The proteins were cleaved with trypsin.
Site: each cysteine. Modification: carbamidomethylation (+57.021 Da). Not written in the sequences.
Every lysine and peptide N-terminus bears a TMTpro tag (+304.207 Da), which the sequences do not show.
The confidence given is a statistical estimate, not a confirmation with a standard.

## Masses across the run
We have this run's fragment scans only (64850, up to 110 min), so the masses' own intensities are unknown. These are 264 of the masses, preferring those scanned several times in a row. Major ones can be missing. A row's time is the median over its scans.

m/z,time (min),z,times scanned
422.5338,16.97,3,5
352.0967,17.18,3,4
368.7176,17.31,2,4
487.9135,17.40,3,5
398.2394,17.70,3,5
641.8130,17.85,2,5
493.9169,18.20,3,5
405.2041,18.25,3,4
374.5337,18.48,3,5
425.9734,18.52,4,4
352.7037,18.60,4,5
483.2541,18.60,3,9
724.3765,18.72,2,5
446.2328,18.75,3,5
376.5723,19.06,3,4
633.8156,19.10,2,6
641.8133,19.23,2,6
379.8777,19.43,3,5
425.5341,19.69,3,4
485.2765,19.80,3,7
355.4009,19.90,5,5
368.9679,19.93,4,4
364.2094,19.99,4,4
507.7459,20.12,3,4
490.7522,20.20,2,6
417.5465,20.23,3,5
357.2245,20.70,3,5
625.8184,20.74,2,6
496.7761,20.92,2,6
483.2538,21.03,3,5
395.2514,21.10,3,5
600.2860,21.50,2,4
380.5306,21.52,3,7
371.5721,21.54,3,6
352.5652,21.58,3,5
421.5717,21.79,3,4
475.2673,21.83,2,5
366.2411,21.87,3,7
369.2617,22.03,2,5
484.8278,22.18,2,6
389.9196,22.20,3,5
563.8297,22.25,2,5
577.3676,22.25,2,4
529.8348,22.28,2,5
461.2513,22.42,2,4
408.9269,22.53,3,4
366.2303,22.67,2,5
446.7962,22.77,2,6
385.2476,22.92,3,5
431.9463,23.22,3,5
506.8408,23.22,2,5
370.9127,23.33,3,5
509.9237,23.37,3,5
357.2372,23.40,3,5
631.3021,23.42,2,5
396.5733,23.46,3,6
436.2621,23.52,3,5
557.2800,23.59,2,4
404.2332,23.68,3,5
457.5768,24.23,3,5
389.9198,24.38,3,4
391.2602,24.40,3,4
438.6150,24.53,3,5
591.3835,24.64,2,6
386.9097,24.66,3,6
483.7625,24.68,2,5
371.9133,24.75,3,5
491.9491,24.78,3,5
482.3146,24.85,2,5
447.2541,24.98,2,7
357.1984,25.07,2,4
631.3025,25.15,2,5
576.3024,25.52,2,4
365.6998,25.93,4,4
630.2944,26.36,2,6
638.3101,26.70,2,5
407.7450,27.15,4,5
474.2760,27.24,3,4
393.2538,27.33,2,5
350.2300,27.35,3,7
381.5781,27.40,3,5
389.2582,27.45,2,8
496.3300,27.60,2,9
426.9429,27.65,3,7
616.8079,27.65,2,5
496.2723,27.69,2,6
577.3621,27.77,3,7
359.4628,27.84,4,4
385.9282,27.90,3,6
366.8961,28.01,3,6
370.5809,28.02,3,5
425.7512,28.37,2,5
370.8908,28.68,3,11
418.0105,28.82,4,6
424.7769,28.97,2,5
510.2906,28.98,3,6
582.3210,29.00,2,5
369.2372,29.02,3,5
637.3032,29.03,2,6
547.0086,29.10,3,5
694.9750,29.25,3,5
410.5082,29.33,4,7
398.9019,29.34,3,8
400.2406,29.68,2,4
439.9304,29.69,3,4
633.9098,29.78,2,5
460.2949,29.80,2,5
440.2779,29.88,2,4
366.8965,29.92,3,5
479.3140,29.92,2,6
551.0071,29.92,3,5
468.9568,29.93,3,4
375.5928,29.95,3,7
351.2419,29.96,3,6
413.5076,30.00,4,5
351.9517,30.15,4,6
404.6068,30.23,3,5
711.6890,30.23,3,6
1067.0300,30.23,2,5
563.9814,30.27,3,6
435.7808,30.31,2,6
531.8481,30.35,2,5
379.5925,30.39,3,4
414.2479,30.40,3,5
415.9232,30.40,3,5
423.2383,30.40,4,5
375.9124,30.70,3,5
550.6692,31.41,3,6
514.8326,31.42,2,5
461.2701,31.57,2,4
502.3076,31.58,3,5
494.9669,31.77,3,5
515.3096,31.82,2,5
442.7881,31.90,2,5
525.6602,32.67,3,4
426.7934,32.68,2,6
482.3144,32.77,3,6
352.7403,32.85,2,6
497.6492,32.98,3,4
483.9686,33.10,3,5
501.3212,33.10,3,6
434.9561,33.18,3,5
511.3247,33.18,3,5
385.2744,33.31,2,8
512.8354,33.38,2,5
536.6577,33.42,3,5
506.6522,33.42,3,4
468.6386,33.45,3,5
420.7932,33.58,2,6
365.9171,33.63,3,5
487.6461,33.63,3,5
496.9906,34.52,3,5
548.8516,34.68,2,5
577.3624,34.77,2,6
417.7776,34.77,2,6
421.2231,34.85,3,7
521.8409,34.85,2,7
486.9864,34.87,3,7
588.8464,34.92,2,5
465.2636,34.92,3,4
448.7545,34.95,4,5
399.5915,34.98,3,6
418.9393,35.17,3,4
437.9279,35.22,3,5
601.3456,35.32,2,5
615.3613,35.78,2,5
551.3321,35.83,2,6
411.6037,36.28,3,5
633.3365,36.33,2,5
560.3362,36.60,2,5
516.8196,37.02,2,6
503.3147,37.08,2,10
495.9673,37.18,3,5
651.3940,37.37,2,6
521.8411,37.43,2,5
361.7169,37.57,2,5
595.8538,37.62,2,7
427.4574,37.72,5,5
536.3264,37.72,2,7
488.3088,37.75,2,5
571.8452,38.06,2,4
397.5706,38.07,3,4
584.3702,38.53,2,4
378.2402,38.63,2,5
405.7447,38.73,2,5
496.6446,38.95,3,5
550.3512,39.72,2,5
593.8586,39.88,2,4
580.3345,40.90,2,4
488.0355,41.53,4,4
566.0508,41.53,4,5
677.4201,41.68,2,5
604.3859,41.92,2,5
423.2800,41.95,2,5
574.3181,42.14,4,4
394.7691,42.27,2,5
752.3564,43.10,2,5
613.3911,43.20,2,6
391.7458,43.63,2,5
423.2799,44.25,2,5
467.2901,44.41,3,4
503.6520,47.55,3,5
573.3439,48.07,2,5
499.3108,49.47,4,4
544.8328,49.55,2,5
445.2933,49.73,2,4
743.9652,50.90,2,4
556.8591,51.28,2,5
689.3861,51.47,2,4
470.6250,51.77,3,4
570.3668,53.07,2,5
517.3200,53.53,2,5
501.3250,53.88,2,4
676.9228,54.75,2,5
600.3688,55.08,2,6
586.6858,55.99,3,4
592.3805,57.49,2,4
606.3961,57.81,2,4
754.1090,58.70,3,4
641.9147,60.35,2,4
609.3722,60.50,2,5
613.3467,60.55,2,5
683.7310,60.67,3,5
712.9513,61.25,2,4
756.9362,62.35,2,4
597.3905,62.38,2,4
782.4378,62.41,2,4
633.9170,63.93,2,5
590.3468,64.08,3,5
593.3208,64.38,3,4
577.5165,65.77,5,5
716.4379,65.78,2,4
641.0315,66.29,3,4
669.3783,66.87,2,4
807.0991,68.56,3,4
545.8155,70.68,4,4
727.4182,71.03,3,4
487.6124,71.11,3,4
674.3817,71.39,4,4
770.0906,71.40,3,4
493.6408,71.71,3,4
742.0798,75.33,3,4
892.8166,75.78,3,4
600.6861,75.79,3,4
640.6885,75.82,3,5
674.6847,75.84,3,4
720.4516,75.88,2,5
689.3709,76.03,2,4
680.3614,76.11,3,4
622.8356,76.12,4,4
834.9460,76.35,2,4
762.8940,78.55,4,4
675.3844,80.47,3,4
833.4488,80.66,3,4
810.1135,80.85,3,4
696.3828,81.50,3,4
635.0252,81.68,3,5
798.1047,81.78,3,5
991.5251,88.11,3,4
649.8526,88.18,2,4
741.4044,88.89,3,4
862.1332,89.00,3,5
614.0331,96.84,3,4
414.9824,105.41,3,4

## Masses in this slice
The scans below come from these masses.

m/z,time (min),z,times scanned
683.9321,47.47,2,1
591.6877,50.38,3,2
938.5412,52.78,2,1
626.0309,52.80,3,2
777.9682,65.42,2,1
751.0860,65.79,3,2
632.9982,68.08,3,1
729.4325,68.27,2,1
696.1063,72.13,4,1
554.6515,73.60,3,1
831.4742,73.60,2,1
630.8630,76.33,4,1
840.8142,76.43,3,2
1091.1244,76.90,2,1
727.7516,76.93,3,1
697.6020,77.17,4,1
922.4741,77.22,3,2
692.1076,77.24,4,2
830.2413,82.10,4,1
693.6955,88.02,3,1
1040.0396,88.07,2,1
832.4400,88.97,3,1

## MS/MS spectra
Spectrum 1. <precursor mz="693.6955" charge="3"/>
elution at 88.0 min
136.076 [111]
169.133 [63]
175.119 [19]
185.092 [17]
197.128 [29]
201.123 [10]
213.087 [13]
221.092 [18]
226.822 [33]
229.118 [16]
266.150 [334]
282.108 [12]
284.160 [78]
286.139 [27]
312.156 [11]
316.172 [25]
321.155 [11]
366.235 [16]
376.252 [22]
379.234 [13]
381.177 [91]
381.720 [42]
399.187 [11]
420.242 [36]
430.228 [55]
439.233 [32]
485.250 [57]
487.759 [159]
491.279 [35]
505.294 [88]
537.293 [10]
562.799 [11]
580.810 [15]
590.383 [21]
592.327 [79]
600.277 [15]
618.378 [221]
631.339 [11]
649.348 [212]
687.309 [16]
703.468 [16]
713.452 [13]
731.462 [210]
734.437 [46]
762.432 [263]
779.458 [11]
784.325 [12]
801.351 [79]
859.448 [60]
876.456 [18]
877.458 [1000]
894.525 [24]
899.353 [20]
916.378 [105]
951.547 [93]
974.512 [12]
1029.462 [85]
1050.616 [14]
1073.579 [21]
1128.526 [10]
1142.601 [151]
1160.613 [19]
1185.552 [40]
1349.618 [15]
Suggested sequence: AELLYGVIDNSDFYR
Confidence in the match: 99%
Peak identities:
  175.119 y1
  485.250 y3
  600.277 y4
  687.309 y5
  801.351 y6
  916.378 y7
  1029.462 y8
  1128.526 y9
  1185.552 y10
  376.252 b1
  505.294 b2
  618.378 b3
  731.462 b4
  894.525 b5
  951.547 b6
  1050.616 b7
  321.155 y2-NH3
  784.325 y6-NH3
  899.353 y7-NH3
  713.452 b4-H2O
  590.383 a3
  703.468 a4
  136.076 immonium Y

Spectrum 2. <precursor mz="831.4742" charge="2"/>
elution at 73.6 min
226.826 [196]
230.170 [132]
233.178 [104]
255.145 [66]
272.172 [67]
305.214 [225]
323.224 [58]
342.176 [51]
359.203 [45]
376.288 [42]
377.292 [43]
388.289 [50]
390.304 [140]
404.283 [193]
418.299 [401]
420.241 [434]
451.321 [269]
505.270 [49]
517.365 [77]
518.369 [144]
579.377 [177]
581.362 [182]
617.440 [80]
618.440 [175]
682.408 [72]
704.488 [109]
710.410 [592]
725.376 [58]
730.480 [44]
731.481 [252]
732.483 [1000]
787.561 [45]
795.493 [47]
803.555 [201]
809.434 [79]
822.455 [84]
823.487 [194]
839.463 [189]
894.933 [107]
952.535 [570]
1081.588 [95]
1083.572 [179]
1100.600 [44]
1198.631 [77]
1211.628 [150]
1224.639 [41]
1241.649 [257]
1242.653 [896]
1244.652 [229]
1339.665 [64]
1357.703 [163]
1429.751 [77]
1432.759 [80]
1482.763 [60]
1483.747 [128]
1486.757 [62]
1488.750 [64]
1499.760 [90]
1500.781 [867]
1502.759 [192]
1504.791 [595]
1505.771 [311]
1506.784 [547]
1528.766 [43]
Suggested sequence: LYELEMQK
Confidence in the match: 99%
Peak identities:
  451.321 y1
  579.377 y2
  839.463 y4
  1081.588 y6
  1244.652 y7
  418.299 b1
  581.362 b2
  710.410 b3
  823.487 b4
  952.535 b5
  1083.572 b6
  1211.628 b7
  390.304 a1
  682.408 a3
  795.493 a4
  305.214 whole tag

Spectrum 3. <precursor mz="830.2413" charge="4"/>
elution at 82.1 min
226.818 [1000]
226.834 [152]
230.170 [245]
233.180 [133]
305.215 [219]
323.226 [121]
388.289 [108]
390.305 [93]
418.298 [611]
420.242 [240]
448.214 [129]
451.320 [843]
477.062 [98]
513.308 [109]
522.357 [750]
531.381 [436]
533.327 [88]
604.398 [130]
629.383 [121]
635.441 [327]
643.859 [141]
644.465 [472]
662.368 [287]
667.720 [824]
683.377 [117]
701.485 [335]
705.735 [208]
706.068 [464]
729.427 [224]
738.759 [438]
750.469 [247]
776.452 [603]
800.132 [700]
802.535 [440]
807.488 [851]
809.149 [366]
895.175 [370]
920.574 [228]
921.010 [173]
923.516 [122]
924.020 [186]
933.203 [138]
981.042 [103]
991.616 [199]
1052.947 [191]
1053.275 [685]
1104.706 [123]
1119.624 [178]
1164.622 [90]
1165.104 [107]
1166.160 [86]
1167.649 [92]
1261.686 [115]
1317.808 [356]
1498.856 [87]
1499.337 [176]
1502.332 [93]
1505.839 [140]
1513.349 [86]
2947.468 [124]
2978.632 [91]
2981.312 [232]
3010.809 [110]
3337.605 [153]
Suggested sequence: DIEPDKFKN[+0.9840]NVLALGDLAK
Confidence in the match: 65%
Could also be: DIEPDKFKNN[+0.9840]VLALGDLAK, 30%
These differ only in where the modification sits.
Peak identities for the first candidate:
  451.320 y1
  522.357 y2
  635.441 y3
  750.469 y4
  807.488 y5
  920.574 y6
  991.616 y7
  1317.808 y10
  420.242 b1
  533.327 b2
  662.368 b3
  629.383 b8+++
  667.720 b9+++
  705.735 b10+++
  738.759 b11+++
  776.452 b12+++
  800.132 b13+++
  895.175 b16+++
  305.215 whole tag
  706.068 b10+++ M+1

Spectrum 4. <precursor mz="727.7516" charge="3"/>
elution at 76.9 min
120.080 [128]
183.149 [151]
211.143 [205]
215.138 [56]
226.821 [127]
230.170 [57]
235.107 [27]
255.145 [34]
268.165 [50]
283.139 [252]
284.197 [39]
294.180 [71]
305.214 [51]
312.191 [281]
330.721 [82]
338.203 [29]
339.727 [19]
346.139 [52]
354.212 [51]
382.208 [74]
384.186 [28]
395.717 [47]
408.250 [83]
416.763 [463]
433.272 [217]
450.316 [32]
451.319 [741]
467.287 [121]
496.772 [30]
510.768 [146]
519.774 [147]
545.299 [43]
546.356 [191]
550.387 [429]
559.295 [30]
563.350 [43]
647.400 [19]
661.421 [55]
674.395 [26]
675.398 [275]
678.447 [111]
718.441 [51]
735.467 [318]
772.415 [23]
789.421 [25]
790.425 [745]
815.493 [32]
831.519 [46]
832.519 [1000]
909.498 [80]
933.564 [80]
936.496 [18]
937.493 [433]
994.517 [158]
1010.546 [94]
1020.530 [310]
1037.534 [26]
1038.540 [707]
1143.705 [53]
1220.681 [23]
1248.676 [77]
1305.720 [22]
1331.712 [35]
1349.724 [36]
Suggested sequence: QLEDFTPLTPGQVK
Confidence in the match: 99%
Peak identities:
  451.319 y1
  550.387 y2
  678.447 y3
  339.727 y3++
  735.467 y4
  832.519 y5
  416.763 y5++
  933.564 y6
  467.287 y6++
  1143.705 y8
  433.272 b1
  546.356 b2
  675.398 b3
  790.425 b4
  937.493 b5
  1038.540 b6
  1248.676 b8
  1349.724 b9
  661.421 y3-NH3
  718.441 y4-NH3
  815.493 y5-NH3
  408.250 y5-NH3++
  563.350 y8-H2O++
  772.415 b4-H2O
  1020.530 b6-H2O
  1331.712 b9-H2O
  647.400 a3
  909.498 a5
  1010.546 a6
  1220.681 a8
  183.149 internal PL-CO
  211.143 internal PL
  215.138 internal LT
  283.139 internal PGQ
  294.180 internal TPL-H2O
  312.191 internal TPL
  382.208 internal PGQV
  384.186 internal TPGQ
  120.080 immonium F
  305.214 whole tag

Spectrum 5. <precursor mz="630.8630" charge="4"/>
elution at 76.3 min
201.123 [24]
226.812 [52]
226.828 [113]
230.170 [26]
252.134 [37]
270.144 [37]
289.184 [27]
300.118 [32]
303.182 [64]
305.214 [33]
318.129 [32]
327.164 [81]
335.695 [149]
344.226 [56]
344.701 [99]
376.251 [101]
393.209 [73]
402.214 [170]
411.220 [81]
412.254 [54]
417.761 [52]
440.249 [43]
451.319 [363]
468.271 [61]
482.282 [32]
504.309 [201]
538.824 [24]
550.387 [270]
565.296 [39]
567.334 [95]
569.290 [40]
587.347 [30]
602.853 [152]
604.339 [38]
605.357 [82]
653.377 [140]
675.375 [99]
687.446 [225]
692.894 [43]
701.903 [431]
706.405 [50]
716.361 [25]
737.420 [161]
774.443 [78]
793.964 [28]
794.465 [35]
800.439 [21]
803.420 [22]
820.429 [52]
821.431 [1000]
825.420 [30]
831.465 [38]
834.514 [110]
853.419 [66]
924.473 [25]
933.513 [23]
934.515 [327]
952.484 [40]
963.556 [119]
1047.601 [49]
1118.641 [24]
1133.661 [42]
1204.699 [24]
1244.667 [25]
Suggested sequence: AQTTDIIAPTAGIEFHVK
Confidence in the match: 99%
Peak identities:
  451.319 y1
  550.387 y2
  687.446 y3
  344.226 y3++
  834.514 y4
  417.761 y4++
  963.556 y5
  482.282 y5++
  538.824 y6++
  1133.661 y7
  567.334 y7++
  1204.699 y8
  602.853 y8++
  653.377 y9++
  701.903 y10++
  468.271 y10+++
  737.420 y11++
  793.964 y12++
  376.251 b1
  504.309 b2
  605.357 b3
  706.405 b4
  821.431 b5
  934.515 b6
  1047.601 b7
  1118.641 b8
  692.894 y10-H2O++
  587.347 b3-H2O
  803.420 b5-H2O
  252.134 internal APT-H2O
  270.144 internal APT
  300.118 internal TTD-H2O
  318.129 internal TTD
  327.164 internal PTAG
  440.249 internal PTAGI
  569.290 internal PTAGIE
  305.214 whole tag
  794.465 y12++ M+1

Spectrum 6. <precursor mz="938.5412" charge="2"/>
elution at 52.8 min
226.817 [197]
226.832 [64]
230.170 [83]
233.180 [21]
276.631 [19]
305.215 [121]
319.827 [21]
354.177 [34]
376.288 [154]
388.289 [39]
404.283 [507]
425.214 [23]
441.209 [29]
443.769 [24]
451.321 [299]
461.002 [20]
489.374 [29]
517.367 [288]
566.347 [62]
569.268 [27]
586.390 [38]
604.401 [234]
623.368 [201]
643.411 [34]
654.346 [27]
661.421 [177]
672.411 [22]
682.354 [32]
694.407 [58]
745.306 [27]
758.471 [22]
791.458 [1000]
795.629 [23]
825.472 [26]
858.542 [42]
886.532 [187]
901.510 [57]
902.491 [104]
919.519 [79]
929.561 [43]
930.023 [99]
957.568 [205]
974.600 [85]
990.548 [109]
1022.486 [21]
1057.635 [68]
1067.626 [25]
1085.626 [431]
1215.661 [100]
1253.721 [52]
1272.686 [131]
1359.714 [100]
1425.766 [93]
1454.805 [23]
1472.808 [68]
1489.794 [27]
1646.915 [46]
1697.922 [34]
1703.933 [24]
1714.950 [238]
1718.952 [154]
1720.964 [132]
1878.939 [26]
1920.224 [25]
Suggested sequence: VLSGPQAQPAGDK
Confidence in the match: 99%
Peak identities:
  451.321 y1
  566.347 y2
  623.368 y3
  694.407 y4
  791.458 y5
  919.519 y6
  990.548 y7
  1215.661 y9
  1272.686 y10
  1359.714 y11
  1472.808 y12
  404.283 b1
  517.367 b2
  604.401 b3
  661.421 b4
  758.471 b5
  886.532 b6
  957.568 b7
  1085.626 b8
  1253.721 b10
  1425.766 b12
  901.510 y6-H2O
  902.491 y6-NH3
  1454.805 y12-H2O
  586.390 b3-H2O
  643.411 b4-H2O
  1067.626 b8-H2O
  376.288 a1
  489.374 a2
  858.542 a6
  1057.635 a8
  930.023 parent-NH3++
  354.177 internal GPQA
  425.214 internal PQAQ
  305.215 whole tag

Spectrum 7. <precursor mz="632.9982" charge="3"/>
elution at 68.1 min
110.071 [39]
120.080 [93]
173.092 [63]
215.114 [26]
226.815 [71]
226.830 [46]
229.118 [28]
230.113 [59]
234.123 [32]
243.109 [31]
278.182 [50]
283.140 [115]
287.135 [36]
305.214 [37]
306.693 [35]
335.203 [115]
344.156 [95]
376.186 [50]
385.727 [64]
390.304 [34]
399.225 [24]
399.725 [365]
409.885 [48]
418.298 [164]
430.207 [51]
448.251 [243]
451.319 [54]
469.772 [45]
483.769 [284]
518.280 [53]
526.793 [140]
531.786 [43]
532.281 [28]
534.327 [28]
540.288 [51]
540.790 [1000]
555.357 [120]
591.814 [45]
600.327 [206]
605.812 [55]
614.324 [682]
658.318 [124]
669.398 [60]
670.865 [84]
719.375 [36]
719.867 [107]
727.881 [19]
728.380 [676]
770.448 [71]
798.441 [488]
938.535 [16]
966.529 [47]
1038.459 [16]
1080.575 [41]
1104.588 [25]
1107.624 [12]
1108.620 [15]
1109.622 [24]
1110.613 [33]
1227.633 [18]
Suggested sequence: unknown

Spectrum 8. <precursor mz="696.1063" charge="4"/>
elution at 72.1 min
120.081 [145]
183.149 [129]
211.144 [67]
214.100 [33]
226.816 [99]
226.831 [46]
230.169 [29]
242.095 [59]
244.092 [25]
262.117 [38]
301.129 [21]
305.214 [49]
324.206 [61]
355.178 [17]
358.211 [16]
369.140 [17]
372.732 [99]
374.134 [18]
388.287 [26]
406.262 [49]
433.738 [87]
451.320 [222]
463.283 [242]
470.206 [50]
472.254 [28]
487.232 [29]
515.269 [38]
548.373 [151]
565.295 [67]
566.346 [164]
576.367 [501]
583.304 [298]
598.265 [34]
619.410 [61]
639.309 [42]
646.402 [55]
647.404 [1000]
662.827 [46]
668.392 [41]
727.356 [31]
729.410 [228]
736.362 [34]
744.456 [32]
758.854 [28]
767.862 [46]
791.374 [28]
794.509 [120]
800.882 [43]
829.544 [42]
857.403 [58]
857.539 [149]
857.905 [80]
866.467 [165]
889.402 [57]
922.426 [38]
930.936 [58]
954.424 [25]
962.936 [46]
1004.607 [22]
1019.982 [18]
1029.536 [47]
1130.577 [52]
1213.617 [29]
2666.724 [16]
Suggested sequence: TGIAPLFNEEQM[+15.9949]TYHYDK
Confidence in the match: 99%
Peak identities:
  451.320 y1
  566.346 y2
  729.410 y3
  866.467 y4
  433.738 y4++
  1029.536 y5
  515.269 y5++
  1130.577 y6
  639.309 y7++
  767.862 y9++
  889.402 y11++
  962.936 y12++
  406.262 b1
  463.283 b2
  576.367 b3
  647.404 b4
  744.456 b5
  857.539 b6
  1004.607 b7
  1213.617 y7-CH4SO
  758.854 y9-H2O++
  857.403 y11-CH4SO++
  930.936 y12-CH4SO++
  954.424 y12-NH3++
  548.373 a3
  619.410 a4
  829.544 a6
  183.149 internal PL-CO
  211.144 internal PL
  244.092 internal NE
  262.117 internal FN
  301.129 internal YH
  358.211 internal PLF
  472.254 internal PLFN
  120.081 immonium F
  305.214 whole tag
  857.905 y11-CH4SO++ M+1

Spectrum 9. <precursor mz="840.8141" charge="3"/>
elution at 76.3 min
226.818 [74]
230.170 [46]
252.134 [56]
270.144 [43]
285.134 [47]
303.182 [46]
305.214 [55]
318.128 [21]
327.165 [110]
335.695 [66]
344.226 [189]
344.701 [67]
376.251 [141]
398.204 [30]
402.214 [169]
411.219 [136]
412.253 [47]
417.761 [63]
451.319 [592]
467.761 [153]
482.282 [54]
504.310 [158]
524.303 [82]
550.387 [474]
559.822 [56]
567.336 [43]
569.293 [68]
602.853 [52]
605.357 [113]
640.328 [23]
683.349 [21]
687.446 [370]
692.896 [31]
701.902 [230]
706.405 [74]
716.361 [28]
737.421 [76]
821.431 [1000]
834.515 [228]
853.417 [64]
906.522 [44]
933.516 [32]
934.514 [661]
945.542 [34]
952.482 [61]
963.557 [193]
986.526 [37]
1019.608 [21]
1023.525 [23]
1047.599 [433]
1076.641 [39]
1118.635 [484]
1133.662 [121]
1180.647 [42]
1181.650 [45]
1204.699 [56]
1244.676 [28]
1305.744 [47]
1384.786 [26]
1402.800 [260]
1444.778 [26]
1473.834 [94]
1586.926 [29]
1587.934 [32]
Same neutral mass as scan 5, in a different charge state and at about the same time. Shared peaks include scan 5's y5, y5++, y7, y7++, y8, y8++, y10++ and y11++.
Suggested sequence: AQTTDIIAPTAGIEFHVK
Confidence in the match: 99%
Peak identities:
  451.319 y1
  550.387 y2
  687.446 y3
  344.226 y3++
  834.515 y4
  417.761 y4++
  963.557 y5
  482.282 y5++
  1076.641 y6
  1133.662 y7
  567.336 y7++
  1204.699 y8
  602.853 y8++
  1305.744 y9
  1402.800 y10
  701.902 y10++
  1473.834 y11
  737.421 y11++
  1586.926 y12
  376.251 b1
  504.310 b2
  605.357 b3
  706.405 b4
  821.431 b5
  934.514 b6
  1047.599 b7
  1118.635 b8
  945.542 y5-H2O
  1384.786 y10-H2O
  692.896 y10-H2O++
  906.522 a6
  1019.608 a7
  252.134 internal APT-H2O
  270.144 internal APT
  285.134 internal FH
  318.128 internal TTD
  327.165 internal PTAG
  569.293 internal PTAGIE
  305.214 whole tag
  1587.934 y12 M+1

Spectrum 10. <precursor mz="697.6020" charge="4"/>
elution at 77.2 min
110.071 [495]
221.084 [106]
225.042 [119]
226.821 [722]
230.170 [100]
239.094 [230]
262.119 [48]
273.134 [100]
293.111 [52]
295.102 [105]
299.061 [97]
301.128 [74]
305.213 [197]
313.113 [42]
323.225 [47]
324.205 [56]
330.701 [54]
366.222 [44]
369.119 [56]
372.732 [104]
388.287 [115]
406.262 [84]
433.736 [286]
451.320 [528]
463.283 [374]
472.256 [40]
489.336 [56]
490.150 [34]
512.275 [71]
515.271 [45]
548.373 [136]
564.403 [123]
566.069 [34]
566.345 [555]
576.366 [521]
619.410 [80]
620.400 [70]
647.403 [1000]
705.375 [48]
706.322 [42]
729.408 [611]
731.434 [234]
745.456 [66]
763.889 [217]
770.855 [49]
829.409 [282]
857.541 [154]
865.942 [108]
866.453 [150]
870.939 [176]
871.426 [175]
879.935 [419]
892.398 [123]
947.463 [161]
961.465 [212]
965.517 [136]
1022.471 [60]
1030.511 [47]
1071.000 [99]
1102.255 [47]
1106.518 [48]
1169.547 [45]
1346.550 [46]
Relative to scan 8, this peptide measures about 5.98 Da heavier. Recurring here: that scan's b3, b4, b6, y1, y2, y3, y4++ and y5++. Shifted by that mass, divided by the ion's charge: scan 8's y9++ to 770.855, y11++ to 892.398.
Suggested sequence: TGIAPLFNEEQMTYHYDK + a sodium ion in place of a proton (+21.982 Da) (site open)
Confidence in the match: 90%
Peak identities:
  451.320 y1
  566.345 y2
  729.408 y3
  433.736 y4++
  515.271 y5++
  770.855 y9++
  892.398 y11++
  1022.471 y13++
  1071.000 y14++
  1106.518 y15++
  406.262 b1
  463.283 b2
  576.366 b3
  647.403 b4
  857.541 b6
  548.373 a3
  619.410 a4
  262.119 internal FN
  273.134 internal YH-CO
  301.128 internal YH
  472.256 internal PLFN
  110.071 immonium H
  305.213 whole tag

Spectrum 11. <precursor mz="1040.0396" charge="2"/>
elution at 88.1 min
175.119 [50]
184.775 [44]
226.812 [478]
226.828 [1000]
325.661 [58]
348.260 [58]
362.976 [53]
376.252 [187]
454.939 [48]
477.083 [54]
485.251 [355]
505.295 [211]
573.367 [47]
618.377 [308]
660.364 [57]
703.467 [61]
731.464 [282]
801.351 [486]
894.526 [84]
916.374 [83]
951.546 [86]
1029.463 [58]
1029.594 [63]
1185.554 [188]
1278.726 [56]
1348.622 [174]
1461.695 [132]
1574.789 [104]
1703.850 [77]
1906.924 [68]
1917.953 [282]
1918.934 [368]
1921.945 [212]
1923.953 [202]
Same neutral mass as scan 1, at another charge and at about the same time. Recurring here: scan 1's b5, b6, y1, y3, y6, y7, y8 and y10.
Suggested sequence: AELLYGVIDNSDFYR
Confidence in the match: 99%
Peak identities:
  175.119 y1
  485.251 y3
  801.351 y6
  916.374 y7
  1029.463 y8
  1185.554 y10
  1348.622 y11
  1461.695 y12
  1574.789 y13
  376.252 b1
  505.295 b2
  618.377 b3
  731.464 b4
  894.526 b5
  951.546 b6
  1278.726 b9
  348.260 a1
  703.467 a4

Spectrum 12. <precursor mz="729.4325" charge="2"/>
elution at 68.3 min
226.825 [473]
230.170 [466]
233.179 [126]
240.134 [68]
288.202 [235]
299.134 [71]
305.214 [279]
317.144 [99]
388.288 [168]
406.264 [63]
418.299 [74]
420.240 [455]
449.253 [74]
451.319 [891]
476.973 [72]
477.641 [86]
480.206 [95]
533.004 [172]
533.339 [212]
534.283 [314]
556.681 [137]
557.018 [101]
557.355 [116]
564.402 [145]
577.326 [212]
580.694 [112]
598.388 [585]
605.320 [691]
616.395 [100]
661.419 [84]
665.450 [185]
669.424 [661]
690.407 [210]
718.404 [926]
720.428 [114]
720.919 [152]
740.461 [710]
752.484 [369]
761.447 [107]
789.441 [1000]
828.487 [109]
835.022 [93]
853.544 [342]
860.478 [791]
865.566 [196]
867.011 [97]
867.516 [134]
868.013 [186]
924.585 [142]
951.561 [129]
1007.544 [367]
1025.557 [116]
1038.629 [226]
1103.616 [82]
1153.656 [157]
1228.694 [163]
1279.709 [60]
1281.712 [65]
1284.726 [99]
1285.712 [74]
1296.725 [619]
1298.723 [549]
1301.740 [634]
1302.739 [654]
Suggested sequence: DNALAAFK
Confidence in the match: 99%
Peak identities:
  451.319 y1
  598.388 y2
  669.424 y3
  740.461 y4
  853.544 y5
  924.585 y6
  1038.629 y7
  420.240 b1
  534.283 b2
  605.320 b3
  718.404 b4
  789.441 b5
  860.478 b6
  1007.544 b7
  577.326 a3
  690.407 a4
  761.447 a5
  720.428 parent-H2O++
  720.919 parent-NH3++
  305.214 whole tag

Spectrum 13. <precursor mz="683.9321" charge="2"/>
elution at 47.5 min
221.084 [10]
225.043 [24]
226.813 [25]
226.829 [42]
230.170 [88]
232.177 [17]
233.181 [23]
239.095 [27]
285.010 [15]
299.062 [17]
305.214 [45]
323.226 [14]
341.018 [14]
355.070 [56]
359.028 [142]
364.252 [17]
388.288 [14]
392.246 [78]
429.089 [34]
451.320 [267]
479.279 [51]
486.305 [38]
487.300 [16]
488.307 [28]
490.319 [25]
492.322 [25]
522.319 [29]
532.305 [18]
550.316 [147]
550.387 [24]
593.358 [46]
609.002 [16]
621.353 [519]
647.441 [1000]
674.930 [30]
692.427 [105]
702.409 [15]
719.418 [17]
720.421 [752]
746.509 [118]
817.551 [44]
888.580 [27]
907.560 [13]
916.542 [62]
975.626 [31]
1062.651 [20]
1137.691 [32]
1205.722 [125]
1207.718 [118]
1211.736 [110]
Suggested sequence: SSAAVPVK
Confidence in the match: 99%
Peak identities:
  451.320 y1
  550.387 y2
  647.441 y3
  746.509 y4
  817.551 y5
  888.580 y6
  488.307 y7++
  392.246 b1
  479.279 b2
  550.316 b3
  621.353 b4
  720.421 b5
  916.542 b7
  532.305 b3-H2O
  702.409 b5-H2O
  364.252 a1
  522.319 a3
  593.358 a4
  692.427 a5
  674.930 parent-H2O++
  305.214 whole tag

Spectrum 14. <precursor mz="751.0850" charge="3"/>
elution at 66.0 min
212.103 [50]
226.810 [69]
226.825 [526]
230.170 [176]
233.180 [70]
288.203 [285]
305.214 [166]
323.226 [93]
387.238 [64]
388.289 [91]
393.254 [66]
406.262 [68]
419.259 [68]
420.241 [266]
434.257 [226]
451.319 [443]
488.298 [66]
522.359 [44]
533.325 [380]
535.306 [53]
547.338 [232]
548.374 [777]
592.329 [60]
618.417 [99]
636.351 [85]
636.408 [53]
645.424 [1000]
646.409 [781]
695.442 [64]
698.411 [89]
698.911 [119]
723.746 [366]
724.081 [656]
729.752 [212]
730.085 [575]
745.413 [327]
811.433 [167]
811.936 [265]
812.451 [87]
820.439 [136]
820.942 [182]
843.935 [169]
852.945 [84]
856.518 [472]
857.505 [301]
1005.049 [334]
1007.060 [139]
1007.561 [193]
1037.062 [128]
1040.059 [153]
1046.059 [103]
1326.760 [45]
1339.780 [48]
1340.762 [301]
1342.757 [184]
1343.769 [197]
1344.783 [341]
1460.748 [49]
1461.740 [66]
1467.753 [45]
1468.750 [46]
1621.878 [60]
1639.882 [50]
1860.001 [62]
Suggested sequence: ELYAMRFM[+15.9949]VIEPK
Confidence in the match: 25%
Could also be: ELYAM[+15.9949]RFMVIEPK, 5%
These differ only in where the modification sits.
Peak identities for the first candidate:
  451.319 y1
  548.374 y2
  592.329 y7++
  1339.780 y8
  852.945 y11++
  434.257 b1
  547.338 b2
  1461.740 b9
  387.238 y4-NH3++
  1639.882 b11-CH4SO
  843.935 b11-NH3++
  406.262 a1
  729.752 parent-CH4SO+++
  745.413 parent-NH3+++
  305.214 whole tag
Probably mixed in: DLLPNPPK [z=2] - b2 533.325, y3 645.424, b3 646.409, y5 856.518, b5 857.505

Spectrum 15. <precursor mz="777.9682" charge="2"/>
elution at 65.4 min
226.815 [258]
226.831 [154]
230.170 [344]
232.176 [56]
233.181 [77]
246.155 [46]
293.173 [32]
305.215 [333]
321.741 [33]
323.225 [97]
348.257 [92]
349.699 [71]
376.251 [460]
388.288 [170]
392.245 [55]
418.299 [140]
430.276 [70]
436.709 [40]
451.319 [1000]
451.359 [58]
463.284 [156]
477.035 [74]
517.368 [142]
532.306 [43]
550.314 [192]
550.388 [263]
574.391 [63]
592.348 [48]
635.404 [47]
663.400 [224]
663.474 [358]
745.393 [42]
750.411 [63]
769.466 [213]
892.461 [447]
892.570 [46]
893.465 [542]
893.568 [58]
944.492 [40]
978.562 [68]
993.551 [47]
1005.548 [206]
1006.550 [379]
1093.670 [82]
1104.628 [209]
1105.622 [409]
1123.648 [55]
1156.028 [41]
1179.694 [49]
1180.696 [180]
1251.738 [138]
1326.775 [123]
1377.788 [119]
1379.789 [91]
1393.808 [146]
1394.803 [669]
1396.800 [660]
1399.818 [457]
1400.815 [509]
Suggested sequence: ASSLNDLVK
Confidence in the match: 99%
Peak identities:
  451.319 y1
  550.388 y2
  663.474 y3
  1179.694 y8
  376.251 b1
  463.284 b2
  550.314 b3
  663.400 b4
  892.461 b6
  1005.548 b7
  1104.628 b8
  532.306 b3-H2O
  348.257 a1
  635.404 a4
  769.466 parent-NH3++
  305.215 whole tag

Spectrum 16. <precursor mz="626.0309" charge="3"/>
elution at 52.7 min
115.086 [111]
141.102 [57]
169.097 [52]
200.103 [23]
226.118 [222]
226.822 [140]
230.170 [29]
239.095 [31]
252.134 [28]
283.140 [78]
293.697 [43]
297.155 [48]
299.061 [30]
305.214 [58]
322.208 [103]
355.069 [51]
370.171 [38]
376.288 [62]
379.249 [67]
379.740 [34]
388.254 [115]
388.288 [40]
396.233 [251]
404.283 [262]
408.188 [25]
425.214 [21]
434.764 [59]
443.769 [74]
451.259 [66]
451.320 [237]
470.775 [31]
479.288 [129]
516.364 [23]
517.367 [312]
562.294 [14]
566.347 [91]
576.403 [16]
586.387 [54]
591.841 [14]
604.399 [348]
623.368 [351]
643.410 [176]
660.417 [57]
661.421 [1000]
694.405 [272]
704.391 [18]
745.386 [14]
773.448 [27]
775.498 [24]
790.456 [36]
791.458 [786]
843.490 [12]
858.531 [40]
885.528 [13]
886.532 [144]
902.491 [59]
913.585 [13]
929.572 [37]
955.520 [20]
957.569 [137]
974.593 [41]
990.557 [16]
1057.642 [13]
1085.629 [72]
Same neutral mass as scan 6, in a different charge state and at about the same time. The peaks in common include that scan's b7, b8, y1, y2, y3, y4, y5 and y7.
Suggested sequence: VLSGPQAQPAGDK
Confidence in the match: 99%
Peak identities:
  451.320 y1
  566.347 y2
  623.368 y3
  694.405 y4
  791.458 y5
  396.233 y5++
  990.557 y7
  404.283 b1
  517.367 b2
  604.399 b3
  661.421 b4
  886.532 b6
  957.569 b7
  1085.629 b8
  773.448 y5-H2O
  902.491 y6-NH3
  451.259 y6-H2O++
  586.387 b3-H2O
  643.410 b4-H2O
  376.288 a1
  576.403 a3
  858.531 a6
  929.572 a7
  141.102 internal PA-CO
  169.097 internal PA
  200.103 internal QA
  226.118 internal PQ
  283.140 internal GPQ
  297.155 internal PQA
  370.171 internal SGPQ
  425.214 internal PQAQ
  305.214 whole tag

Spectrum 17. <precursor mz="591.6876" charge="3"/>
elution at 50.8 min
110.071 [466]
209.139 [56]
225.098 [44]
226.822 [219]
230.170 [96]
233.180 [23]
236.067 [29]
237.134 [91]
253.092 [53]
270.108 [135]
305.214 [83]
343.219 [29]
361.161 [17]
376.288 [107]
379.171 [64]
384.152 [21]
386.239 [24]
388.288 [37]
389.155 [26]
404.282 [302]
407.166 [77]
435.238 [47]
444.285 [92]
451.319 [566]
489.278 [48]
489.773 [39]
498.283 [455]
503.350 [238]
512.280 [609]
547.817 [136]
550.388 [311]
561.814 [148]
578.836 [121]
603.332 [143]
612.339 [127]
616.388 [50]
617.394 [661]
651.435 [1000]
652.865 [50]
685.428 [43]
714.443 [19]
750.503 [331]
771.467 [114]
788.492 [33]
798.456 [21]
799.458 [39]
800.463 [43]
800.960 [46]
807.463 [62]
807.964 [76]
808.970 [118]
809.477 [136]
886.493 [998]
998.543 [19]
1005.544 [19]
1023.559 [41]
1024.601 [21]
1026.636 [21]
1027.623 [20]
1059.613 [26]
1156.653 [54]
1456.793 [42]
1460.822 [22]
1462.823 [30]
Suggested sequence: VVNPGDHVTVK
Confidence in the match: 99%
Peak identities:
  451.319 y1
  550.388 y2
  651.435 y3
  750.503 y4
  444.285 y5++
  1059.613 y7
  1156.653 y8
  578.836 y8++
  404.282 b1
  503.350 b2
  617.394 b3
  714.443 b4
  771.467 b5
  886.493 b6
  1023.559 b7
  512.280 b7++
  561.814 b8++
  612.339 b9++
  1005.544 b7-H2O
  603.332 b9-H2O++
  652.865 b10-H2O++
  376.288 a1
  209.139 internal HV-CO
  225.098 internal DH-CO
  237.134 internal HV
  253.092 internal DH
  270.108 internal PGD
  384.152 internal NPGD
  407.166 internal PGDH
  110.071 immonium H
  305.214 whole tag

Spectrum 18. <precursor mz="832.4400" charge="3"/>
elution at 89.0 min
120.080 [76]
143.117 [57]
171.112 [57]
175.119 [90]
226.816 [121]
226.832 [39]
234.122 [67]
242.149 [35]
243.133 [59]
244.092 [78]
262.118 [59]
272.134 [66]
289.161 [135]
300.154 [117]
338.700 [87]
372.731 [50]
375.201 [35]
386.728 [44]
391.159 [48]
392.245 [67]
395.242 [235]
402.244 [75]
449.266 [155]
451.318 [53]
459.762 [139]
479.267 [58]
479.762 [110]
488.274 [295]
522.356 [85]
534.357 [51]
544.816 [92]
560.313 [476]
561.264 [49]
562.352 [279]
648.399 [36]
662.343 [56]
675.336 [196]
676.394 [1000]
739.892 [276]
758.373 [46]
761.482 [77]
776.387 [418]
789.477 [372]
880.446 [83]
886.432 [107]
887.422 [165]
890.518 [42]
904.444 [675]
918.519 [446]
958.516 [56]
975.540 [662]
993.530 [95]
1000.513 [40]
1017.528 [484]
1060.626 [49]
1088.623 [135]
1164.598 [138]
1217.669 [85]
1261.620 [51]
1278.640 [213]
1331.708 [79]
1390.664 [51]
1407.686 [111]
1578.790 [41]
Suggested sequence: SGLNLEGLENFIQTDASINR
Confidence in the match: 99%
Peak identities:
  175.119 y1
  289.161 y2
  402.244 y3
  560.313 y5
  675.336 y6
  776.387 y7
  904.444 y8
  1017.528 y9
  1164.598 y10
  1278.640 y11
  1407.686 y12
  392.245 b1
  449.266 b2
  562.352 b3
  676.394 b4
  789.477 b5
  918.519 b6
  975.540 b7
  1088.623 b8
  1217.669 b9
  1331.708 b10
  272.134 y2-NH3
  758.373 y7-H2O
  886.432 y8-H2O
  887.422 y8-NH3
  1261.620 y11-NH3
  1390.664 y12-NH3
  958.516 b7-NH3
  534.357 a3
  648.399 a4
  761.482 a5
  890.518 a6
  1060.626 a8
  143.117 internal GL-CO
  171.112 internal GL
  234.122 internal NF-CO
  242.149 internal IQ
  243.133 internal LE
  244.092 internal EN
  262.118 internal NF
  300.154 internal LEG
  375.201 internal NFI
  391.159 internal ENF
  120.080 immonium F

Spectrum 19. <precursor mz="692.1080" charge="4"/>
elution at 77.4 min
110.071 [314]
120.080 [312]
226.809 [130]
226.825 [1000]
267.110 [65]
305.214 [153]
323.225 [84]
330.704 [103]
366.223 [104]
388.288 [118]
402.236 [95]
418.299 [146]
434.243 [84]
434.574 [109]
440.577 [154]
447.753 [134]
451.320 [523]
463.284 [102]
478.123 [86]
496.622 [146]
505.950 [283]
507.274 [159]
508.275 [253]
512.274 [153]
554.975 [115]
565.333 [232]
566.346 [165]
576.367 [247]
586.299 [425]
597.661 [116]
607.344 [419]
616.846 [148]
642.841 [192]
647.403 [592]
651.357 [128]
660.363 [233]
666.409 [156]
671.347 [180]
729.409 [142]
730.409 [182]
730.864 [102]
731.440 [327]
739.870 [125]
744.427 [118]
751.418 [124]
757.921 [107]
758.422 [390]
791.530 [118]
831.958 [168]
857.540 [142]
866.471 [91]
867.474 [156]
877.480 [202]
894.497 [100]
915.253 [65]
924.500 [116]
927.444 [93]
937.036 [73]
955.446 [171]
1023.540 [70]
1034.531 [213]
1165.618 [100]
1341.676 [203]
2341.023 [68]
Compared with scan 8, this peptide measures about 15.99 Da lighter. Shared peaks include that scan's b2, b3, b4, b6, y1, y2, y3 and y4.
Suggested sequence: TGIAPLFNEEQMTYHYDK
Confidence in the match: 90%
Peak identities:
  451.320 y1
  566.346 y2
  729.409 y3
  866.471 y4
  463.284 b2
  576.367 b3
  647.403 b4
  857.540 b6
  110.071 immonium H
  120.080 immonium F
  305.214 whole tag

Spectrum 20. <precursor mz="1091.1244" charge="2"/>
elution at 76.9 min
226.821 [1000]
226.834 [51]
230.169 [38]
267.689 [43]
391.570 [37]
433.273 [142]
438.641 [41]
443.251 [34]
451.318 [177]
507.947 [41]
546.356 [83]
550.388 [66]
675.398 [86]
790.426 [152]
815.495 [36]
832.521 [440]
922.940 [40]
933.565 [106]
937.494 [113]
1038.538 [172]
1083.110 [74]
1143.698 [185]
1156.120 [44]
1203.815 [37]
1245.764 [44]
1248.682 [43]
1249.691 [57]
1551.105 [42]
The same neutral mass as scan 4, in a different charge state and at about the same time. Shared peaks include scan 4's b5, b6, b8, y1, y2, y5, y6 and y8.
Suggested sequence: QLEDFTPLTPGQVK
Confidence in the match: 99%
Peak identities:
  451.318 y1
  550.388 y2
  832.521 y5
  933.565 y6
  1143.698 y8
  433.273 b1
  546.356 b2
  675.398 b3
  790.426 b4
  937.494 b5
  1038.538 b6
  1248.682 b8
  815.495 y5-NH3
  1249.691 b8 M+1

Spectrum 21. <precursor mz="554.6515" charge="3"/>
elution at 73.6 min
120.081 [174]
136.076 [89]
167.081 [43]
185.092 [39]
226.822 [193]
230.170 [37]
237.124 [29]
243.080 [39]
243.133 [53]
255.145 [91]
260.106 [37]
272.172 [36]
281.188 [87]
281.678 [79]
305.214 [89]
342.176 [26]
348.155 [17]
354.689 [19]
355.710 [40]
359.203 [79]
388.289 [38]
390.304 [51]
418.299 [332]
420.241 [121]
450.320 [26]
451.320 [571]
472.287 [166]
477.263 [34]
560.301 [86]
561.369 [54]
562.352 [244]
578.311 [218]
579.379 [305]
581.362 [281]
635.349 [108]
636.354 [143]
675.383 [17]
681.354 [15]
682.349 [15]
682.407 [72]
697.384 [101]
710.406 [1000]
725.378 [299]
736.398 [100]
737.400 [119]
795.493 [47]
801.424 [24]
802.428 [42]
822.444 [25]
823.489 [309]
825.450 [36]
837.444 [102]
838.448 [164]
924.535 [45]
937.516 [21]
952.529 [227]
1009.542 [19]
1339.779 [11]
Same neutral mass as scan 2, at another charge and at about the same time. Recurring here: that scan's b1, b2, b3, b4, b5, y1 and y2.
Suggested sequence: LYELEMQK
Confidence in the match: 99%
Peak identities:
  451.320 y1
  579.379 y2
  355.710 y3++
  418.299 b1
  581.362 b2
  710.406 b3
  823.489 b4
  952.529 b5
  561.369 y2-H2O
  562.352 y2-NH3
  281.678 y2-NH3++
  390.304 a1
  682.407 a3
  795.493 a4
  924.535 a5
  243.133 internal EL
  260.106 internal MQ
  136.076 immonium Y
  305.214 whole tag

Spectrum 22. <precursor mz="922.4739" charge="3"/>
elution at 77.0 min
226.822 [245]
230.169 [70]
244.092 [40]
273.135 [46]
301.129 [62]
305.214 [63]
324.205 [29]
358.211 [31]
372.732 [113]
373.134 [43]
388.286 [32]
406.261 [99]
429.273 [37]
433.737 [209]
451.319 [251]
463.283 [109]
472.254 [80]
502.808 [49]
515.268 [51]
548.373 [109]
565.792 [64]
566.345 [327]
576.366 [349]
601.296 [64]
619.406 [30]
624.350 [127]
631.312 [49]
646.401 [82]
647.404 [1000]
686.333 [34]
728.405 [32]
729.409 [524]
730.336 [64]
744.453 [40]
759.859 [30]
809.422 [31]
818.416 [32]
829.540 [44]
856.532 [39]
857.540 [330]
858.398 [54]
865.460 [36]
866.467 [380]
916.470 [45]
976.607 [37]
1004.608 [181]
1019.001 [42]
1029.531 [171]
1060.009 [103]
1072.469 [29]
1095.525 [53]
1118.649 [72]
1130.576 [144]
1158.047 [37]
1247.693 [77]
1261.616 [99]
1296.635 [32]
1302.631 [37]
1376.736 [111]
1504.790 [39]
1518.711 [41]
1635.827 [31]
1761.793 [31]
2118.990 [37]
The same neutral mass as scan 19, in a different charge state and at about the same time. Recurring here: scan 19's b2, b3, b4, b6, y1, y2, y3 and y4.
Suggested sequence: TGIAPLFNEEQMTYHYDK
Confidence in the match: 99%
Peak identities:
  451.319 y1
  566.345 y2
  729.409 y3
  866.467 y4
  433.737 y4++
  1029.531 y5
  515.268 y5++
  1130.576 y6
  565.792 y6++
  1261.616 y7
  631.312 y7++
  1518.711 y9
  759.859 y9++
  1761.793 y11
  2118.990 y14
  1060.009 y14++
  1095.525 y15++
  406.261 b1
  463.283 b2
  576.366 b3
  647.404 b4
  744.453 b5
  857.540 b6
  1004.608 b7
  1118.649 b8
  1247.693 b9
  1376.736 b10
  1504.790 b11
  1635.827 b12
  1019.001 b15++
  1158.047 b17++
  686.333 y8-H2O++
  548.373 a3
  619.406 a4
  829.540 a6
  976.607 a7
  916.470 parent-H2O+++
  244.092 internal NE
  273.135 internal YH-CO
  301.129 internal YH
  358.211 internal PLF
  373.134 internal NEE
  472.254 internal PLFN
  601.296 internal PLFNE
  730.336 internal PLFNEE
  305.214 whole tag

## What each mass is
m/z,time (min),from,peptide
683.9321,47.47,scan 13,SSAAVPVK
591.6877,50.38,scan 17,VVNPGDHVTVK
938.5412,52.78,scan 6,VLSGPQAQPAGDK
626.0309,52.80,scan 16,VLSGPQAQPAGDK
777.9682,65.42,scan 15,ASSLNDLVK
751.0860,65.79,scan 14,ELYAMRFM[+15.9949]VIEPK (only a guess)
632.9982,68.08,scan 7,unlabelled
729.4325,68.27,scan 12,DNALAAFK
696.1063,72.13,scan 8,TGIAPLFNEEQM[+15.9949]TYHYDK
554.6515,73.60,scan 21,LYELEMQK
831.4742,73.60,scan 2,LYELEMQK
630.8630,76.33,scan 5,AQTTDIIAPTAGIEFHVK
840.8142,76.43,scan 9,AQTTDIIAPTAGIEFHVK
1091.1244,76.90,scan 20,QLEDFTPLTPGQVK
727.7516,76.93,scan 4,QLEDFTPLTPGQVK
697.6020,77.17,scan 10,"TGIAPLFNEEQMTYHYDK and a sodium ion in place of a proton (+21.982 Da), position not fixed by the fragments"
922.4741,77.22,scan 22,TGIAPLFNEEQMTYHYDK
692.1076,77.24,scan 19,TGIAPLFNEEQMTYHYDK
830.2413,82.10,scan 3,DIEPDKFKN[+0.9840]NVLALGDLAK (site uncertain)
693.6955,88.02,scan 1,AELLYGVIDNSDFYR
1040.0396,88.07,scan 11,AELLYGVIDNSDFYR
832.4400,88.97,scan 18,SGLNLEGLENFIQTDASINR